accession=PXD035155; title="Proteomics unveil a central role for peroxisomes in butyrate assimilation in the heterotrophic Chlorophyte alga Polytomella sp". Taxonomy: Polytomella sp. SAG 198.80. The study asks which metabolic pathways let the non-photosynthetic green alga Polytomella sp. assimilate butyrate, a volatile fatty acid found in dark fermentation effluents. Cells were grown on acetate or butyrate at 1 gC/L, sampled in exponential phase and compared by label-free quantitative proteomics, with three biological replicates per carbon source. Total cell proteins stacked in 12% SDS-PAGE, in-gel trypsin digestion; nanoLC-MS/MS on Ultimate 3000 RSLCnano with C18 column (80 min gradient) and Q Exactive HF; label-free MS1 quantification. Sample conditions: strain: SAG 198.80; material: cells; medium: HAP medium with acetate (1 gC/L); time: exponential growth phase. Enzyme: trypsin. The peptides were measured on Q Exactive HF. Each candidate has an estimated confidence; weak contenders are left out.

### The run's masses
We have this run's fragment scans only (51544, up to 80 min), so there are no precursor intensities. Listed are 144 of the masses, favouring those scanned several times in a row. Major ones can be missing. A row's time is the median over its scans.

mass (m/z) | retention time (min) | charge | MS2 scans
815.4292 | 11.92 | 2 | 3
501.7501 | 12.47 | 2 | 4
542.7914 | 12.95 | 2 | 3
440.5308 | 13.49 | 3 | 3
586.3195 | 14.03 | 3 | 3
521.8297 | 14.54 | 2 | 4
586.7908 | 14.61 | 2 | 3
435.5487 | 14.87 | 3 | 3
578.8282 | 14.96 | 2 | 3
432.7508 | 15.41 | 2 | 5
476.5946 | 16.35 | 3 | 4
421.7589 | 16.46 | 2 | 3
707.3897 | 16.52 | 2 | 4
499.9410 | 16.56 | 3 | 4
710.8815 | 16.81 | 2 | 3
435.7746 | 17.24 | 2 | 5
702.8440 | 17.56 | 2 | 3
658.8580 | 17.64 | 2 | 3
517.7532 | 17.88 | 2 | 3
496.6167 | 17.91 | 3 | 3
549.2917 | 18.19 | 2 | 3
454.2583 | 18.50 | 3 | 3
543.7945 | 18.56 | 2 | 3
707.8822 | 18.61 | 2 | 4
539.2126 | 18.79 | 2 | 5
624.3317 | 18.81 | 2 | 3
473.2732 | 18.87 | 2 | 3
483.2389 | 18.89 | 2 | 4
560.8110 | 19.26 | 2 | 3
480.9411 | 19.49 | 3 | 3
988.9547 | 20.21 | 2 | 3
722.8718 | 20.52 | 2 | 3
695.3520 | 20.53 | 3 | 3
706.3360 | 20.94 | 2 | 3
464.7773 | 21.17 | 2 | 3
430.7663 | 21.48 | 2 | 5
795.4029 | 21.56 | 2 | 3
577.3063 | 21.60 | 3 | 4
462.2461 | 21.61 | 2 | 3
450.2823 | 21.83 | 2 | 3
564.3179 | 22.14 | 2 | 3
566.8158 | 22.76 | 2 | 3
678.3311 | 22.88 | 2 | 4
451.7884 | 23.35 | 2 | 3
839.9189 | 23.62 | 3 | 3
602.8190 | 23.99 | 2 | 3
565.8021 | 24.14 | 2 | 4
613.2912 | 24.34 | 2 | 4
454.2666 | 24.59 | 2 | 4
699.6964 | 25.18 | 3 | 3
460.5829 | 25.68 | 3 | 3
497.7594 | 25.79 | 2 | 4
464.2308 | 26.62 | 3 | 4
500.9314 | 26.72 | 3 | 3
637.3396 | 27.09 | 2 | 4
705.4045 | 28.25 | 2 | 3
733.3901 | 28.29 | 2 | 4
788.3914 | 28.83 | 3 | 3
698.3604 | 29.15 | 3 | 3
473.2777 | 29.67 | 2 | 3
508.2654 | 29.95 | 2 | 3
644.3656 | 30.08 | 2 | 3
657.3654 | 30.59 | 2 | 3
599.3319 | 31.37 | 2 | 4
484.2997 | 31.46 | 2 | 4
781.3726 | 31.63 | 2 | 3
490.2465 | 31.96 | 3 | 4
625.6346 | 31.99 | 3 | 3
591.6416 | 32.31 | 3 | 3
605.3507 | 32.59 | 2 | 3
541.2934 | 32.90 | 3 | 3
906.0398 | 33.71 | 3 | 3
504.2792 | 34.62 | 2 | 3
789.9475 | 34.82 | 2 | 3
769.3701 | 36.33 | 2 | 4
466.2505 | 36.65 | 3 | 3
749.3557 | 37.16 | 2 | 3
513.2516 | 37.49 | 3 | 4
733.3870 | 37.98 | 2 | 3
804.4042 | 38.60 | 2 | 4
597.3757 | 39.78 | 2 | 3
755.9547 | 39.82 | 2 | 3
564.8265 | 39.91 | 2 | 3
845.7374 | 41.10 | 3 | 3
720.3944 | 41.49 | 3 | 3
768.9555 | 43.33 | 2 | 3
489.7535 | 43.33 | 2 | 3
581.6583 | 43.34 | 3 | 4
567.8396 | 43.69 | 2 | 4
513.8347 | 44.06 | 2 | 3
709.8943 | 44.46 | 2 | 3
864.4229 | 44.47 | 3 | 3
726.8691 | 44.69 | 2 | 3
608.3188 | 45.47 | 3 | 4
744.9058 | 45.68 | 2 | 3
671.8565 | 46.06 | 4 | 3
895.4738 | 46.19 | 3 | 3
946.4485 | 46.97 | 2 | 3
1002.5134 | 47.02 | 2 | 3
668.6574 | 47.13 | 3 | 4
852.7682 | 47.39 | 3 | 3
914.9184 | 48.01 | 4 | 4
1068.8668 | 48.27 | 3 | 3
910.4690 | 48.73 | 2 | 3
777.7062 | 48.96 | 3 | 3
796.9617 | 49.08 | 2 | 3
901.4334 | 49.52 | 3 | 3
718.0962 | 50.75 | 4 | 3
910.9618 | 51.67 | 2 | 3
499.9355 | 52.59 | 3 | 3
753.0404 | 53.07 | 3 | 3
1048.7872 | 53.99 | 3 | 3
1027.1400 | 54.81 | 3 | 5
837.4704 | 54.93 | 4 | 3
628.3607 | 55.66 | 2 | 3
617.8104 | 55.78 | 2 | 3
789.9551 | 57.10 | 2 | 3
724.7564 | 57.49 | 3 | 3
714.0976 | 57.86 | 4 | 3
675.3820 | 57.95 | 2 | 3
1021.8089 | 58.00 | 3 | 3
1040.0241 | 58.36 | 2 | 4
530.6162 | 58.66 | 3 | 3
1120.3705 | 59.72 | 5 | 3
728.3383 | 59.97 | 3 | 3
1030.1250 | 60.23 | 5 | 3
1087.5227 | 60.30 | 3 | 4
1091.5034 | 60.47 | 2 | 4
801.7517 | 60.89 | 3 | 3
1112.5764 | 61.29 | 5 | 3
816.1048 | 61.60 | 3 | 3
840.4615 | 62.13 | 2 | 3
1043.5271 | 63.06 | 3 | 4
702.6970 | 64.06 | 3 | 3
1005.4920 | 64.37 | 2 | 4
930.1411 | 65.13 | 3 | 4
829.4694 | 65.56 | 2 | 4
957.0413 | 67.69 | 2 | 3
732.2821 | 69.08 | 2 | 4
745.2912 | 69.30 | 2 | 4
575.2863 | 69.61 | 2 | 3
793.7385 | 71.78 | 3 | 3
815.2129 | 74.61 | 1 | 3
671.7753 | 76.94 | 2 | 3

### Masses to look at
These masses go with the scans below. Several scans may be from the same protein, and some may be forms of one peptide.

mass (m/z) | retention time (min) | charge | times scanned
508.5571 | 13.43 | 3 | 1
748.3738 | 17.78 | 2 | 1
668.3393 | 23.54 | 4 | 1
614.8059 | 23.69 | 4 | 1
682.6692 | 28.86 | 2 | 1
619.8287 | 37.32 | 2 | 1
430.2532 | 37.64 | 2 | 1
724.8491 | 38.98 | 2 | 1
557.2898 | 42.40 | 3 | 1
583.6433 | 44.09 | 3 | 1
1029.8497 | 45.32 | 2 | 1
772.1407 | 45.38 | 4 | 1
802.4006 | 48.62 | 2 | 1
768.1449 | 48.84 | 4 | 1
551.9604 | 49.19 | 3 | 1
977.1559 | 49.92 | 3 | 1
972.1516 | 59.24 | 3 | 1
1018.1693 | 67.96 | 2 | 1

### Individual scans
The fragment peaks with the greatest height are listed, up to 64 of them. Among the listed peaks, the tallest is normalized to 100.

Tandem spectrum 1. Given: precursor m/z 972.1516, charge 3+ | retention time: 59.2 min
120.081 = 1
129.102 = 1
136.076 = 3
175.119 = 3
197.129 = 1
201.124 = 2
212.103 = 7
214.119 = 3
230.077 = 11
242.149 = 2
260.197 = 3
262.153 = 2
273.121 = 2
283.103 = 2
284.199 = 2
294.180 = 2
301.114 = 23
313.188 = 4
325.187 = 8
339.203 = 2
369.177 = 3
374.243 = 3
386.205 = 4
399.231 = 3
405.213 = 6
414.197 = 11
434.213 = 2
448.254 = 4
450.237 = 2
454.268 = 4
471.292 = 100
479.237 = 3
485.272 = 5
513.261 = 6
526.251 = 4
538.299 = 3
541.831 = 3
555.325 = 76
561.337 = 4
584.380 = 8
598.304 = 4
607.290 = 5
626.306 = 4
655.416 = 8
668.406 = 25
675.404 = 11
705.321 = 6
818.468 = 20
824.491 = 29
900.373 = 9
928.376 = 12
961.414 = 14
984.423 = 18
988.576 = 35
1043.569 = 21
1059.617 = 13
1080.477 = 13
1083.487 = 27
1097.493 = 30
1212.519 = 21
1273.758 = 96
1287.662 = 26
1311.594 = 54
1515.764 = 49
Identified fragments: 120.081 is immonium F | 129.102 is y(1)-H2O | 136.076 is immonium Y | 230.077 is b(2) | 242.149 is internal AGL | 260.197 is y(2) | 273.121 is a(3) | 283.103 is b(3)-H2O | 284.199 is internal AIV | 301.114 is b(3) | 325.187 is internal IPN | 374.243 is y(3) | 386.205 is a(4) | 405.213 is internal AGLY | 414.197 is b(4) | 454.268 is y(4)-NH3 | 471.292 is y(4) | 485.272 is a(5) | 513.261 is b(5) | 584.380 is y(5) | 655.416 is y(6) | 818.468 is y(7) | 988.576 is y(9) | 1059.617 is y(10) | 1287.662 is y(12)-H2O
Best match: NN(deam)AIVGNIGHFDNEIDMAGLYAIPNIK (low); alternatively N(deam)NAIVGNIGHFDNEIDMAGLYAIPNIK (very low)

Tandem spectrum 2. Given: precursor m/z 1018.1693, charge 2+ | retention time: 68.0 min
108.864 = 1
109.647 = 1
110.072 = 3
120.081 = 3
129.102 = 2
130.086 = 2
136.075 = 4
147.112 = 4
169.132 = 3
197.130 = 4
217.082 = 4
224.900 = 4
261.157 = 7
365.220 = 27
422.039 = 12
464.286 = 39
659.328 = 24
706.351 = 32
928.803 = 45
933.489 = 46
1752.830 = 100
Identified fragments: no assignments
Best match: no reliable match

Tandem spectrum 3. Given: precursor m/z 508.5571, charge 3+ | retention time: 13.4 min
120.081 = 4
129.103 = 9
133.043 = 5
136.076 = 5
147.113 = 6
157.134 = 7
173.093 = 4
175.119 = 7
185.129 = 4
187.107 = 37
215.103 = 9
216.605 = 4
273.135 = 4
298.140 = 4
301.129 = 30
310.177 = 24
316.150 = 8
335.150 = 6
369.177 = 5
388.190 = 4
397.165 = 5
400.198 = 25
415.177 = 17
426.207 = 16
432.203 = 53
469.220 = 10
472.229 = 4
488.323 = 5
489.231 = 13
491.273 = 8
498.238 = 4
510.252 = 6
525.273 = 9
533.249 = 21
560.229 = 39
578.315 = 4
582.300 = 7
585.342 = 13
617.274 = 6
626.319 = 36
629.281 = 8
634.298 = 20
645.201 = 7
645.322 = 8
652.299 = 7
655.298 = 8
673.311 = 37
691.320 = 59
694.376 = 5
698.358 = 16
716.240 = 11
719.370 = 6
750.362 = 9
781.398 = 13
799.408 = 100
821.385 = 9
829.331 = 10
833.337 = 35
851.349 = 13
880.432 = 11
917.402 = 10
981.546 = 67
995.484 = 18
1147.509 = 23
Identified fragments: no assignments
Best match: unassigned

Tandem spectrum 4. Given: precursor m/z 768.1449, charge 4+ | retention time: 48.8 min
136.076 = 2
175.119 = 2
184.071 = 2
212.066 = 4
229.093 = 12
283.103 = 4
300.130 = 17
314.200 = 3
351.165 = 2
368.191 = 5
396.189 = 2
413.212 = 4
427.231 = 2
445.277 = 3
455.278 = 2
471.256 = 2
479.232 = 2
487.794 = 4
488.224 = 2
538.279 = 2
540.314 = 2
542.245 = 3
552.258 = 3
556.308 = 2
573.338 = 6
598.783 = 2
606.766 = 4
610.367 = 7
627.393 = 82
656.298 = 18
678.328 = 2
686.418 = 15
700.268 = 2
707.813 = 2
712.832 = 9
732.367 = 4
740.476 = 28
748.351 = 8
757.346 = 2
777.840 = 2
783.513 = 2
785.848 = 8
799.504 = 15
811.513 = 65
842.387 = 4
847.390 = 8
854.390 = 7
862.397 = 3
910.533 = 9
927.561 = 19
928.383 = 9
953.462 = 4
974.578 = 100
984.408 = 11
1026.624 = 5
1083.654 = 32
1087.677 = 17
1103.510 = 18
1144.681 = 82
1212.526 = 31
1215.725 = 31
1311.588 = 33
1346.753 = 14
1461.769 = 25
Identified fragments: 136.076 is immonium Y | 175.119 is y(1) | 212.066 is b(2)-NH3 | 229.093 is b(2) | 283.103 is b(3)-NH3 | 300.130 is b(3) | 314.200 is y(5) 2+ | 396.189 is b(4)-NH3 | 413.212 is b(4) | 487.794 is y(8) 2+ | 610.367 is y(5)-NH3 | 627.393 is y(5) | 740.476 is y(6) | 748.351 is b(14) 2+ | 811.513 is y(7) | 862.397 is b(16) 2+ | 974.578 is y(8) | 1144.681 is y(10) | 1215.725 is y(11) | 1346.753 is y(12)
Best match: NNAIVGNIGHFDNEIDMAGLYAIPNIKR (high)
Likely co-fragmented peptide: NKVENFDQQIGVQIIQNALK (3+, m/z 767.09): 445.277 is y(4) | 471.256 is b(4) | 573.338 is y(5) | 686.418 is y(6) | 732.367 is b(6) | 799.504 is y(7) | 847.390 is b(7) | 927.561 is y(8) | 1026.624 is y(9) | 1083.654 is y(10) | 1103.510 is b(9)

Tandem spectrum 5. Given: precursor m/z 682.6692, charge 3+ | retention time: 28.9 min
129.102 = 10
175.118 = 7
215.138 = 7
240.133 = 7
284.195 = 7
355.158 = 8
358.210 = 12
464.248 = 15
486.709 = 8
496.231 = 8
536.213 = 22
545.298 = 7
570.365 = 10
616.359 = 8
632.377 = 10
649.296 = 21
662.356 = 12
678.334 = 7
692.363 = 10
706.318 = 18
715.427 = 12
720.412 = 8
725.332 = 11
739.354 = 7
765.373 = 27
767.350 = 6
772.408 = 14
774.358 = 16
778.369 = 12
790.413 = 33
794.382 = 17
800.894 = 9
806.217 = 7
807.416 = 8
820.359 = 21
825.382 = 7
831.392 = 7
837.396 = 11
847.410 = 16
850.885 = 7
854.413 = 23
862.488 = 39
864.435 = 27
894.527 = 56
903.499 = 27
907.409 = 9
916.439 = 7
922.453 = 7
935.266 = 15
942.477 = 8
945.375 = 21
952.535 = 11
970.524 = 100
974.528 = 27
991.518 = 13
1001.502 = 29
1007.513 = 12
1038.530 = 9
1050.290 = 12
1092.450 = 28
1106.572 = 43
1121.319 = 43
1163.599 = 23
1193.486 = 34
Identified fragments: 129.102 is y(1)-H2O | 215.138 is b(2) | 284.195 is a(3) | 464.248 is y(4) | 678.334 is y(6) | 739.354 is y(13) 2+ | 765.373 is y(7) | 794.382 is y(14)-H2O 2+ | 847.410 is y(8)-NH3 | 864.435 is y(8) | 916.439 is y(16) 2+ | 1001.502 is y(9)
Best match: LTPEQAEYIHVSVDGPYK (fairly high)

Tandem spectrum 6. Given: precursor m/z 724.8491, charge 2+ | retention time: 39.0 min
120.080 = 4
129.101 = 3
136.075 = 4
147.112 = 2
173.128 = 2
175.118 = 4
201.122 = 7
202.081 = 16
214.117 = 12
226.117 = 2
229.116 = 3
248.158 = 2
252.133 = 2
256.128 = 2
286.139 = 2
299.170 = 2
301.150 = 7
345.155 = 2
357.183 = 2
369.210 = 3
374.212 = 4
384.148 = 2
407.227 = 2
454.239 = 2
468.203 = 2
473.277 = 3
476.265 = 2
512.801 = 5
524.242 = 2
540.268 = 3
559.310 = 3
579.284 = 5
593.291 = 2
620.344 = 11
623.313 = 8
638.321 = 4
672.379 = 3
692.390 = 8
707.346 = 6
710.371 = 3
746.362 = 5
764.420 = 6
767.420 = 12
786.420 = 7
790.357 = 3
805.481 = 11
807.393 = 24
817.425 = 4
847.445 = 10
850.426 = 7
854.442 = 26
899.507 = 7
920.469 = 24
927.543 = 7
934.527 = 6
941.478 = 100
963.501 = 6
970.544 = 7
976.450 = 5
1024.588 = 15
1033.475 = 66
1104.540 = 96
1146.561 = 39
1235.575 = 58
Identified fragments: 120.080 is immonium F | 136.075 is immonium Y | 175.118 is y(1) | 214.117 is b(2) | 299.170 is internal VAQ | 345.155 is b(3) | 357.183 is y(3)-NH3 | 374.212 is y(3) | 473.277 is y(4) | 620.344 is y(5) | 767.420 is y(6) | 854.442 is y(7) | 941.478 is y(8) | 1104.540 is y(9) | 1235.575 is y(10)
Best match: VNMYSSFFVAQR (high)

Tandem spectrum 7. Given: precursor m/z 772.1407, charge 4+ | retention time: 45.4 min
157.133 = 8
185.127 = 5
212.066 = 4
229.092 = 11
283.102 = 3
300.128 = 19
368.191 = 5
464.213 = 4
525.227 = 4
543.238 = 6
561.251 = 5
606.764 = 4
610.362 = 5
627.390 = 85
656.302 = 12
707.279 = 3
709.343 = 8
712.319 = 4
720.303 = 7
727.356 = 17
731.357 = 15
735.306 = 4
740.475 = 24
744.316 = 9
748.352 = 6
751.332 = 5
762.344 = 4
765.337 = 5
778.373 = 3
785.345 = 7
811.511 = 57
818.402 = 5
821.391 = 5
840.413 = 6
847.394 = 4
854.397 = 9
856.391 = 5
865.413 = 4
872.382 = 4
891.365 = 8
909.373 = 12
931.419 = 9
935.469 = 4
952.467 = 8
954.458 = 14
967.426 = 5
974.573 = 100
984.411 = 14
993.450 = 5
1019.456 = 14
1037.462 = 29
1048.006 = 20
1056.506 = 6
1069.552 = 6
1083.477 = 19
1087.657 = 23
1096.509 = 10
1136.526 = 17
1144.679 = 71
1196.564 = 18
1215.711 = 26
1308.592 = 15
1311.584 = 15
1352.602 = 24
Compared with scan 4, the neutral mass is about 15.98 Da heavier. Shared peaks include that scan's b(3), b(14) 2+, y(5), y(6), y(7), y(8), y(10) and y(11).
Identified fragments: 157.133 is internal AI-CO | 185.127 is internal AI | 212.066 is b(2)-NH3 | 229.092 is b(2) | 283.102 is b(3)-NH3 | 300.128 is b(3) | 610.362 is y(5)-NH3 | 627.390 is y(5) | 740.475 is y(6) | 748.352 is b(14) 2+ | 811.511 is y(7) | 974.573 is y(8) | 1087.657 is y(9) | 1144.679 is y(10) | 1215.711 is y(11)
Best match: NNAIVGNIGHFDNEIDM(ox)AGLYAIPNIKR (fairly high)

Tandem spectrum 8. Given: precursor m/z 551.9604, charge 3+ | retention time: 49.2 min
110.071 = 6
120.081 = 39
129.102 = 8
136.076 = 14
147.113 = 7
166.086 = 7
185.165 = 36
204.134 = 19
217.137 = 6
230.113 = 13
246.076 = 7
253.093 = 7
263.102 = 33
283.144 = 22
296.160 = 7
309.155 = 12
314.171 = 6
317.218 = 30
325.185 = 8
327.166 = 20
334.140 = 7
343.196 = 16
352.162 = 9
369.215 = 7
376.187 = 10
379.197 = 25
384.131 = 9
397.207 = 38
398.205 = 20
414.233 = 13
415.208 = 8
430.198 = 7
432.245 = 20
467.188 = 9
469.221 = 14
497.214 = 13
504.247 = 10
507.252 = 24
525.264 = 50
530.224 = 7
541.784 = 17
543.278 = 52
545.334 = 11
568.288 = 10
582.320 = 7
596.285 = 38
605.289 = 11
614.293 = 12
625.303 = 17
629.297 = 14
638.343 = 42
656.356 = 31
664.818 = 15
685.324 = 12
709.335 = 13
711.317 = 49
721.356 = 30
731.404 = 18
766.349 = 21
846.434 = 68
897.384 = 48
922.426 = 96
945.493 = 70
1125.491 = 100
Identified fragments: 110.071 is immonium H | 129.102 is y(1)-H2O | 147.113 is y(1) | 185.165 is a(2) | 204.134 is y(2) | 317.218 is y(3) | 352.162 is internal DHV | 384.131 is internal MDH | 414.233 is y(4)-H2O | 415.208 is y(7)-NH3 2+ | 432.245 is y(4) | 467.188 is internal DHVD | 497.214 is internal LMDH | 530.224 is internal DWLD | 541.784 is y(9) 2+ | 545.334 is y(5) | 664.818 is y(11) 2+ | 721.356 is y(12) 2+ | 731.404 is y(6) | 846.434 is y(7) | 945.493 is y(8)
Best match: VILMDHVDWLDLGK (high)

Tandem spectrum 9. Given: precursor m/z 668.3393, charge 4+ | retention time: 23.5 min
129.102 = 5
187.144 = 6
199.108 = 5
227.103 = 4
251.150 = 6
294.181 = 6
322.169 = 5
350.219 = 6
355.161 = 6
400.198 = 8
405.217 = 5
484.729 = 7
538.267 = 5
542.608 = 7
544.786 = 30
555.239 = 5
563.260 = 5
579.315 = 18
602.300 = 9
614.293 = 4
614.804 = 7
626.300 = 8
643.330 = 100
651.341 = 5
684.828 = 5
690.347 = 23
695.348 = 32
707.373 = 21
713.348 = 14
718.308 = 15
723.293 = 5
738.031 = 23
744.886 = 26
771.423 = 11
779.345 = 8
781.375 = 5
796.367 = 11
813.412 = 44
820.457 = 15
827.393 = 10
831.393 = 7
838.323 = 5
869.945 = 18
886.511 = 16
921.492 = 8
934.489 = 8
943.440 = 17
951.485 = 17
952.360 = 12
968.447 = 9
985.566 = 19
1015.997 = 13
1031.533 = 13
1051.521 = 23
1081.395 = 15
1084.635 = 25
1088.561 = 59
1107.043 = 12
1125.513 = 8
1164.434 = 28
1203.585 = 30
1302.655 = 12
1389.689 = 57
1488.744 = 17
Relative to scan 5, this peptide measures about 624.34 Da heavier. Moved by the same mass, divided by the ion's charge: scan 5's y(6) to 1302.655 (y(11) here), y(7) to 1389.689 (y(12) here), y(13) 2+ to 1051.521 (y(18) 2+ here).
Identified fragments: 187.144 is a(2) | 199.108 is internal TP | 227.103 is internal PE | 251.150 is internal IH | 294.181 is b(3)-H2O | 322.169 is y(5) 2+ | 350.219 is internal IHV | 355.161 is internal PEQ | 542.608 is y(14) 3+ | 544.786 is y(9) 2+ | 555.239 is internal PEQAE | 602.300 is y(10) 2+ | 614.804 is y(21) 4+ | 626.300 is y(5)-NH3 | 643.330 is y(5) | 695.348 is y(12) 2+ | 718.308 is internal PEQAEY | 744.886 is y(13) 2+ | 771.423 is y(6) | 813.412 is y(14) 2+ | 869.945 is y(15) 2+ | 934.489 is y(7) | 951.485 is y(16) 2+ | 1015.997 is y(17) 2+ | 1031.533 is y(8) | 1051.521 is y(18) 2+ | 1088.561 is y(9) | 1107.043 is y(19)-NH3 2+ | 1203.585 is y(10) | 1302.655 is y(11) | 1389.689 is y(12) | 1488.744 is y(13)
Best match: LTPEQAEYIHVSVDGPYKPAHYR (high)
Likely co-fragmented peptide: YVHYC(cam)DNETIQGVEFK (3+, m/z 667.97): 400.198 is b(3) | 563.260 is b(4) | 579.315 is y(5) | 707.373 is y(6) | 723.293 is b(5) | 820.457 is y(7) | 952.360 is b(7) | 1081.395 is b(8)

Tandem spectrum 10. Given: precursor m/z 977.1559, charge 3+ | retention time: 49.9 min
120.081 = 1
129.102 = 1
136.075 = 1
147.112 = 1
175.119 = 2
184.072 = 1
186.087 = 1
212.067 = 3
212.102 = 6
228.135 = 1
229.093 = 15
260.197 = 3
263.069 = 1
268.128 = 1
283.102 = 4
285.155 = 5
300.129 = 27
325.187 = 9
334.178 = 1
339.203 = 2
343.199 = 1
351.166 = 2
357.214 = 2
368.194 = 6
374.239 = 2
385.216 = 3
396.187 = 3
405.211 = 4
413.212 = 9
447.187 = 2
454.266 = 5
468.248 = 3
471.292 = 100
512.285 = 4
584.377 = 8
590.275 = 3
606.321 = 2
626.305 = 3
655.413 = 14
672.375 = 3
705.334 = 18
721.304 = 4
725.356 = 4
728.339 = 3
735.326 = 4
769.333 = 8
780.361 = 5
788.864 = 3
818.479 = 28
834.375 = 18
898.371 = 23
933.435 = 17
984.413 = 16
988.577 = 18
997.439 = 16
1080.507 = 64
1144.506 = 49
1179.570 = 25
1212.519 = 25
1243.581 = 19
Compared with scan 7, the neutral mass is about 156.09 Da lighter. The peaks in common include scan 7's b(2) and b(3). Moved by the same mass: scan 7's y(5) to 471.292 (y(4) here), y(6) to 584.377 (y(5) here), y(7) to 655.413 (y(6) here), y(8) to 818.479 (y(7) here), y(10) to 988.577 (y(9) here).
Identified fragments: 120.081 is immonium F | 129.102 is y(1)-H2O | 136.075 is immonium Y | 147.112 is y(1) | 212.067 is b(2)-NH3 | 229.093 is b(2) | 260.197 is y(2) | 283.102 is b(3)-NH3 | 285.155 is internal GNI | 300.129 is b(3) | 325.187 is internal IPN | 334.178 is internal GLY | 357.214 is y(3)-NH3 | 374.239 is y(3) | 385.216 is a(4) | 396.187 is b(4)-NH3 | 405.211 is internal AGLY | 413.212 is b(4) | 447.187 is internal IDM(ox)A | 454.266 is y(4)-NH3 | 471.292 is y(4) | 512.285 is b(5) | 584.377 is y(5) | 655.413 is y(6) | 818.479 is y(7) | 988.577 is y(9)
Best match: NNAIVGNIGHFDNEIDM(ox)AGLYAIPNIK (fairly high)

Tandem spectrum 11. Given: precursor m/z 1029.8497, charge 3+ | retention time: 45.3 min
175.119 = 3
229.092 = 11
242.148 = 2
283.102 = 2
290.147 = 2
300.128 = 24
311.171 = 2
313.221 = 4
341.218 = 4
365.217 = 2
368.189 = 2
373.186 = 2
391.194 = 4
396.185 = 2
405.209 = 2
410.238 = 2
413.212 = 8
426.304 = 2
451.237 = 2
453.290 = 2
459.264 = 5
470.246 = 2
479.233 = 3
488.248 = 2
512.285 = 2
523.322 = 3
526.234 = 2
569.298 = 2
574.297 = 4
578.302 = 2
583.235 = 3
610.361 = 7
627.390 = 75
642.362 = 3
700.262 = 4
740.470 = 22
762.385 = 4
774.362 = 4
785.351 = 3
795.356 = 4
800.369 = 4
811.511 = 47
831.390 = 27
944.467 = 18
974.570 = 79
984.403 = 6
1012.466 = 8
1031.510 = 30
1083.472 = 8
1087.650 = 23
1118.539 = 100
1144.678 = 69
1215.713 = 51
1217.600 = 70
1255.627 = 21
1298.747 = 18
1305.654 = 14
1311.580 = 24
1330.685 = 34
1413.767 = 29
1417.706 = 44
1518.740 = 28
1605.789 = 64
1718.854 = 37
Identified fragments: 175.119 is y(1) | 229.092 is b(2) | 242.148 is internal AGL | 283.102 is b(3)-NH3 | 300.128 is b(3) | 341.218 is internal AIVG | 396.185 is b(4)-NH3 | 405.209 is internal AGLY | 413.212 is b(4) | 512.285 is b(5) | 569.298 is b(6) | 610.361 is y(5)-NH3 | 627.390 is y(5) | 740.470 is y(6) | 811.511 is y(7) | 974.570 is y(8) | 1087.650 is y(9) | 1144.678 is y(10) | 1215.713 is y(11) | 1298.747 is y(12)-CH4SO | 1413.767 is y(13)-CH4SO
Best match: NNAIVGNIGHFDNEIDM(ox)AGLYAIPNIKR picked at isotope +2 (very low); alternatively NNAIVGNIGHFDN(deam)EIDM(ox)AGLYAIPNIKR picked at isotope +1 (very low); alternatively NNAIVGN(deam)IGHFDNEIDM(ox)AGLYAIPNIKR picked at isotope +1 (very low)

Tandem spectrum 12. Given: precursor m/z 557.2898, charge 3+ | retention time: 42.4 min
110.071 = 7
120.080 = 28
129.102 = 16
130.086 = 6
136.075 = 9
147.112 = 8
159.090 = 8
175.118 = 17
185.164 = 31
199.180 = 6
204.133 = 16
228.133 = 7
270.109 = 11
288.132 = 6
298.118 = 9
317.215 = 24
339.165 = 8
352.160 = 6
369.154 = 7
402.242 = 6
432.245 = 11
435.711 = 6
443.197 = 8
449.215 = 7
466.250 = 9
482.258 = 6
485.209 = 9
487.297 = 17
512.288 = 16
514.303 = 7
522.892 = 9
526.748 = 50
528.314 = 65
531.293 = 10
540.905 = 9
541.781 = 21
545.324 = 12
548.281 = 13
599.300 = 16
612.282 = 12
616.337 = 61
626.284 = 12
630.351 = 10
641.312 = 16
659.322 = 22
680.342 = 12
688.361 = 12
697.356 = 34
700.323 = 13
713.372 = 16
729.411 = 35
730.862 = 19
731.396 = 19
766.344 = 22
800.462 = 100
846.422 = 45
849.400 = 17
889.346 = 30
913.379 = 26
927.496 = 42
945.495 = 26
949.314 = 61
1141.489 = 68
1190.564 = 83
Relative to scan 8, this peptide measures about 15.99 Da heavier. Recurring here: that scan's y(2), y(3), y(4), y(5), y(6), y(7), y(8) and y(9) 2+.
Identified fragments: 110.071 is immonium H | 129.102 is y(1)-H2O | 130.086 is y(1)-NH3 | 147.112 is y(1) | 159.090 is immonium W | 185.164 is a(2) | 204.133 is y(2) | 317.215 is y(3) | 352.160 is internal DHV | 432.245 is y(4) | 541.781 is y(9) 2+ | 545.324 is y(5) | 599.300 is y(10) 2+ | 731.396 is y(6) | 846.422 is y(7) | 927.496 is y(8)-H2O | 945.495 is y(8)
Best match: VILM(ox)DHVDWLDLGK (high)

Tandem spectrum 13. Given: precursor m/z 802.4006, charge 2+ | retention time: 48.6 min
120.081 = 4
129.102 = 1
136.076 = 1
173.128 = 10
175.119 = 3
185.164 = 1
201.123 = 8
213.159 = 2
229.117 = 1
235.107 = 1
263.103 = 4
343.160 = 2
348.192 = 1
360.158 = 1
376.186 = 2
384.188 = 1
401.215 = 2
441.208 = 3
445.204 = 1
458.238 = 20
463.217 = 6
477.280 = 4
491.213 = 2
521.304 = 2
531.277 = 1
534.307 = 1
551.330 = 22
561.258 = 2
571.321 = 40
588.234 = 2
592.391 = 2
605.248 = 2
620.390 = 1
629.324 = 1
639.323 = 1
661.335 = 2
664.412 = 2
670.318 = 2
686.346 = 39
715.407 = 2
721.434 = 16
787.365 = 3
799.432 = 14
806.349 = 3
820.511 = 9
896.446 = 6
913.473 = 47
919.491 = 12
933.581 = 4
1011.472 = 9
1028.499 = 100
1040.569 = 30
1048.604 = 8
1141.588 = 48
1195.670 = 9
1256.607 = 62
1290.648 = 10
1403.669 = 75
Identified fragments: 120.081 is immonium F | 173.128 is a(2) | 175.119 is y(1) | 201.123 is b(2) | 229.117 is internal DI | 235.107 is internal FD-CO | 263.103 is internal FD | 343.160 is internal IDN | 348.192 is b(3) | 376.186 is internal IFD | 384.188 is y(3)-NH3 | 401.215 is y(3) | 441.208 is y(4)-NH3 | 445.204 is b(4)-H2O | 458.238 is y(4) | 463.217 is b(4) | 491.213 is internal FDID | 571.321 is y(5) | 686.346 is y(6) | 787.365 is b(7)-H2O | 799.432 is y(7) | 896.446 is y(8)-NH3 | 913.473 is y(8) | 1011.472 is y(9)-NH3 | 1028.499 is y(9) | 1141.588 is y(10) | 1256.607 is y(11) | 1403.669 is y(12)
Best match: SIFDIDNIDIGPER (high)

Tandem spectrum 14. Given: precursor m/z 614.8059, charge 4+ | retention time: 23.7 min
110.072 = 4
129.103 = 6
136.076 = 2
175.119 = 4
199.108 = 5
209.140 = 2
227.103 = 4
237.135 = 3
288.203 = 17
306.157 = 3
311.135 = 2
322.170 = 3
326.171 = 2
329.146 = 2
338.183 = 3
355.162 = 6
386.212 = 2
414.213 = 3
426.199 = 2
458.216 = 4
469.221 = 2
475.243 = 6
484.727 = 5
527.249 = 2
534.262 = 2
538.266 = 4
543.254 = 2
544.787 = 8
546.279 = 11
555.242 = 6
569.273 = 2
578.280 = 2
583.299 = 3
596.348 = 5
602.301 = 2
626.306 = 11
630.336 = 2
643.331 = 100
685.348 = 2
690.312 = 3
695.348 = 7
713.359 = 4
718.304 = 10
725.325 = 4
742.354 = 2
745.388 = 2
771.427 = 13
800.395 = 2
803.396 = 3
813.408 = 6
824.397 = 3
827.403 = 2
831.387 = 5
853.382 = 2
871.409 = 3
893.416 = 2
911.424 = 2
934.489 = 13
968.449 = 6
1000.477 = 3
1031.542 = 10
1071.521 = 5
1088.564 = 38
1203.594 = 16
Relative to scan 9, the neutral mass is about 214.13 Da lighter. Recurring here: scan 9's y(7), y(8), y(9), y(9) 2+, y(10), y(10) 2+, y(12) 2+ and y(14) 2+.
Identified fragments: 110.072 is immonium H | 136.076 is immonium Y | 175.119 is y(1) | 199.108 is a(2) | 209.140 is internal HV-CO | 227.103 is b(2) | 237.135 is internal HV | 306.157 is internal PAH | 311.135 is internal EQA-H2O | 322.170 is y(5) 2+ | 329.146 is internal EQA | 338.183 is y(2) | 355.162 is b(3) | 414.213 is internal YIH | 426.199 is b(4) | 458.216 is y(3)-NH3 | 469.221 is internal PAHY | 475.243 is y(3) | 484.727 is b(8) 2+ | 527.249 is a(5) | 534.262 is b(9) 2+ | 543.254 is internal EYIH | 544.787 is y(9) 2+ | 546.279 is y(4) | 555.242 is b(5) | 602.301 is y(10) 2+ | 626.306 is y(5)-NH3 | 643.331 is y(5) | 690.312 is a(6) | 695.348 is y(12) 2+ | 718.304 is b(6) | 771.427 is y(6) | 803.396 is a(7) | 813.408 is y(14) 2+ | 831.387 is b(7) | 934.489 is y(7) | 968.449 is b(8) | 1031.542 is y(8) | 1088.564 is y(9) | 1203.594 is y(10)
Best match: PEQAEYIHVSVDGPYKPAHYR (high)

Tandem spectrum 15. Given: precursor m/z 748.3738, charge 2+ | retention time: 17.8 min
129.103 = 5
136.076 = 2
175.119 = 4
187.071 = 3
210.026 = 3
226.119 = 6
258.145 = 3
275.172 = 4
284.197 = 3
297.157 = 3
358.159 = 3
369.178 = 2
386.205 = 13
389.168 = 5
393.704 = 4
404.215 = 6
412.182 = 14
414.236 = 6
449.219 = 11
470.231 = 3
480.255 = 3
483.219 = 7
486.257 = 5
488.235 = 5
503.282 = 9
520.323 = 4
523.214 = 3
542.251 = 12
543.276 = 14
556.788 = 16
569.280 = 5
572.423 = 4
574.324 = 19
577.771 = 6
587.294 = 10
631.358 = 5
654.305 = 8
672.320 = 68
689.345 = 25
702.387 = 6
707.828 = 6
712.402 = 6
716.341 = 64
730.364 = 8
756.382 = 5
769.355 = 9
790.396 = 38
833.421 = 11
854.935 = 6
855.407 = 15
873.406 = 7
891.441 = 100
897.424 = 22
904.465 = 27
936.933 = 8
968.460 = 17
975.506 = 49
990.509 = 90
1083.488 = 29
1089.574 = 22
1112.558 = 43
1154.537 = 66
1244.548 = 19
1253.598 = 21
Identified fragments: 129.103 is y(1)-H2O | 389.168 is y(7)-NH3 2+ | 414.236 is y(4)-H2O | 486.257 is y(5)-NH3 | 488.235 is b(8)-H2O 2+ | 503.282 is y(5) | 574.324 is b(5) | 702.387 is b(6) | 833.421 is b(7)
Best match: KQFLGQMC(cam)AGEVK (very low)

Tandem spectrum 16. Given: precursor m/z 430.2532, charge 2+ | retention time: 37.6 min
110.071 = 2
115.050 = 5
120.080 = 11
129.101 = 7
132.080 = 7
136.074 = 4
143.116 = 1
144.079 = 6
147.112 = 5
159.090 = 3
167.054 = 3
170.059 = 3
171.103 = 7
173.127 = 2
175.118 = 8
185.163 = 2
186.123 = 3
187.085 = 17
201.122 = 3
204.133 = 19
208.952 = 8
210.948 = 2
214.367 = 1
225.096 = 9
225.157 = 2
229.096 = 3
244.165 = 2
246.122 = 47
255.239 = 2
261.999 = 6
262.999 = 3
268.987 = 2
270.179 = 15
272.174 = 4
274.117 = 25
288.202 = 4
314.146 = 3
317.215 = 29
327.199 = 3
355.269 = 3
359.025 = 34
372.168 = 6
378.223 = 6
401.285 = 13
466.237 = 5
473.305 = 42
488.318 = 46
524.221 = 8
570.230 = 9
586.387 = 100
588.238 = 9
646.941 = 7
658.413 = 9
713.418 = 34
Identified fragments: 129.101 is y(1)-H2O | 147.112 is y(1) | 159.090 is immonium W | 186.123 is y(2)-H2O | 204.133 is y(2) | 246.122 is a(2) | 270.179 is internal LGV | 274.117 is b(2) | 317.215 is y(3) | 327.199 is internal GVLG | 378.223 is y(7)-NH3 2+ | 473.305 is y(5) | 586.387 is y(6)
Best match: SWLGVLGK (high)

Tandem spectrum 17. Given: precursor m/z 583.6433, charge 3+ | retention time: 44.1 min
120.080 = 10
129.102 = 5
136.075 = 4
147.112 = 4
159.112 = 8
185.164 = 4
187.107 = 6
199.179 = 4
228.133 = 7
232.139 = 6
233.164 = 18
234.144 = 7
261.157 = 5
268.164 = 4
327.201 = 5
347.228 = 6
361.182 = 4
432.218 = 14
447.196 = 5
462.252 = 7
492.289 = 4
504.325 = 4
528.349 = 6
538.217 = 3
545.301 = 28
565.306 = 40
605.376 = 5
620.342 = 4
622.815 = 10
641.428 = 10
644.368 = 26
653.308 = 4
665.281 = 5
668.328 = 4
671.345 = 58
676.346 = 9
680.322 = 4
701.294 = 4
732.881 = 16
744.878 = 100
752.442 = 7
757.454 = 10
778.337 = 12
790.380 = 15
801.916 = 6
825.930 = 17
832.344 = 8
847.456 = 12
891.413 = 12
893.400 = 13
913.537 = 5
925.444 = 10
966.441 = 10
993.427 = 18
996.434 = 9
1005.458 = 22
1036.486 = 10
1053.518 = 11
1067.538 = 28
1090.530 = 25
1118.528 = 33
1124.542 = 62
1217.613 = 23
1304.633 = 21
Identified fragments: 120.080 is immonium F | 232.139 is y(2) | 233.164 is a(2) | 261.157 is b(2) | 361.182 is y(3) | 432.218 is y(4) | 447.196 is b(8) 2+ | 545.301 is y(5) | 622.815 is y(12) 2+ | 644.368 is y(6) | 671.345 is y(13) 2+ | 744.878 is y(14) 2+ | 757.454 is y(7) | 913.537 is y(9)
Best match: FIFPDGHGVIVLAEGR + a sodium ion in place of a proton (+21.982 Da) (site open) (fairly high)

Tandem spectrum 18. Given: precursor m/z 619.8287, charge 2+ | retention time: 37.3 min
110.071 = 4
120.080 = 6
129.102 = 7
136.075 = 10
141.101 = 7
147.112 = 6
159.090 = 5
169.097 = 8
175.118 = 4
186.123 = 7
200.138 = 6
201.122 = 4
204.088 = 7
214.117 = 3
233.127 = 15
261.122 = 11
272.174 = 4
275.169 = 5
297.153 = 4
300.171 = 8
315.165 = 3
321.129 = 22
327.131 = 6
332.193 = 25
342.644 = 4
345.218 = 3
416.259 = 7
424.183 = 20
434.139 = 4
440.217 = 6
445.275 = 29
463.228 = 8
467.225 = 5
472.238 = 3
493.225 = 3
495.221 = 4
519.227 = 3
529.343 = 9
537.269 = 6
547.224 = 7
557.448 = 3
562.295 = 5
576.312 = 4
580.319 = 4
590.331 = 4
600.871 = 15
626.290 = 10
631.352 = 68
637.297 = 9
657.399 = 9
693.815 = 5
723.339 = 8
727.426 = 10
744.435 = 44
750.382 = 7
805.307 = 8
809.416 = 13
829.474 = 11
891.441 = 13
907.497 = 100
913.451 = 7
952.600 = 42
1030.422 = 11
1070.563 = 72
Identified fragments: 129.102 is y(1)-H2O | 136.075 is immonium Y | 141.101 is a(2) | 147.112 is y(1) | 159.090 is immonium W | 169.097 is b(2) | 233.127 is internal PY-CO | 261.122 is internal PY | 272.174 is internal IW-CO | 275.169 is y(2) | 300.171 is internal IW | 315.165 is y(3)-NH3 | 327.131 is internal YY | 332.193 is y(3) | 424.183 is internal PYY | 440.217 is internal YYI | 445.275 is y(4) | 463.228 is internal YIW | 467.225 is a(4) | 495.221 is b(4) | 537.269 is internal PYYI | 576.312 is internal YIWI | 626.290 is internal YYIW | 631.352 is y(5) | 744.435 is y(6) | 907.497 is y(7) | 1070.563 is y(8)
Best match: APYYIWIGQK (high)

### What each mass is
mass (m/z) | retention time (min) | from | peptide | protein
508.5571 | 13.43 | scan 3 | unknown | -
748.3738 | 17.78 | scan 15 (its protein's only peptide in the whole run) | KQFLGQMC(cam)AGEVK (only a guess) | Uncharacterized protein (A0A7S0V406), if the peptide is right (rests on one peptide)
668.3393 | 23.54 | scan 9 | LTPEQAEYIHVSVDGPYKPAHYR | Adenosylhomocysteinase (A0A7S0UR49)
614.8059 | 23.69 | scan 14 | PEQAEYIHVSVDGPYKPAHYR | Adenosylhomocysteinase (A0A7S0UR49)
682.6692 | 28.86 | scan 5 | LTPEQAEYIHVSVDGPYK | Adenosylhomocysteinase (A0A7S0UR49)
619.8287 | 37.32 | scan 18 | APYYIWIGQK | Betaine lipid synthase (A0A7S0URH5)
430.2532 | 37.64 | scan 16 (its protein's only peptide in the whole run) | SWLGVLGK | Uncharacterized protein (A0A7S0VJD0) (rests on one peptide)
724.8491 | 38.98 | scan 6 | VNMYSSFFVAQR | Betaine lipid synthase (A0A7S0URH5)
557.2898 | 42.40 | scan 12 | VILM(ox)DHVDWLDLGK | Betaine lipid synthase (A0A7S0URH5)
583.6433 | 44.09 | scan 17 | FIFPDGHGVIVLAEGR and a sodium ion in place of a proton (+21.982 Da), position not fixed by the fragments | Adenosylhomocysteinase (A0A7S0UR49)
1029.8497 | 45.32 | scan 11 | NNAIVGNIGHFDNEIDM(ox)AGLYAIPNIKR picked at isotope +2 (uncertain) | Adenosylhomocysteinase (A0A7S0UR49)
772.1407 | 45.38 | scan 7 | NNAIVGNIGHFDNEIDM(ox)AGLYAIPNIKR | Adenosylhomocysteinase (A0A7S0UR49)
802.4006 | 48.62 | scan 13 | SIFDIDNIDIGPER | Betaine lipid synthase (A0A7S0URH5)
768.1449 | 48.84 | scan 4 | NNAIVGNIGHFDNEIDMAGLYAIPNIKR | Adenosylhomocysteinase (A0A7S0UR49)
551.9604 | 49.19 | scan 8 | VILMDHVDWLDLGK | Betaine lipid synthase (A0A7S0URH5)
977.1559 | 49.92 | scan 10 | NNAIVGNIGHFDNEIDM(ox)AGLYAIPNIK | Adenosylhomocysteinase (A0A7S0UR49)
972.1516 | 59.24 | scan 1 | NN(deam)AIVGNIGHFDNEIDMAGLYAIPNIK (site uncertain) | Adenosylhomocysteinase (A0A7S0UR49)
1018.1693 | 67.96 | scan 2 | unknown | -

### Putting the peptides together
- Scans 1, 4, 5, 7, 9, 10, 11, 14 and 17: 6 peptides of Adenosylhomocysteinase (PPAR00522_LOCUS1099, A0A7S0UR49, Polytomella parva). These scans cover residues 341-368, 378-393 and 461-483 of its 484 residues.
- Scans 6, 8, 12, 13 and 18: 4 peptides of Betaine lipid synthase (PPAR00522_LOCUS6314, A0A7S0URH5, Polytomella parva). These scans cover residues 224-237, 265-274, 585-598 and 652-663 of its 677 residues.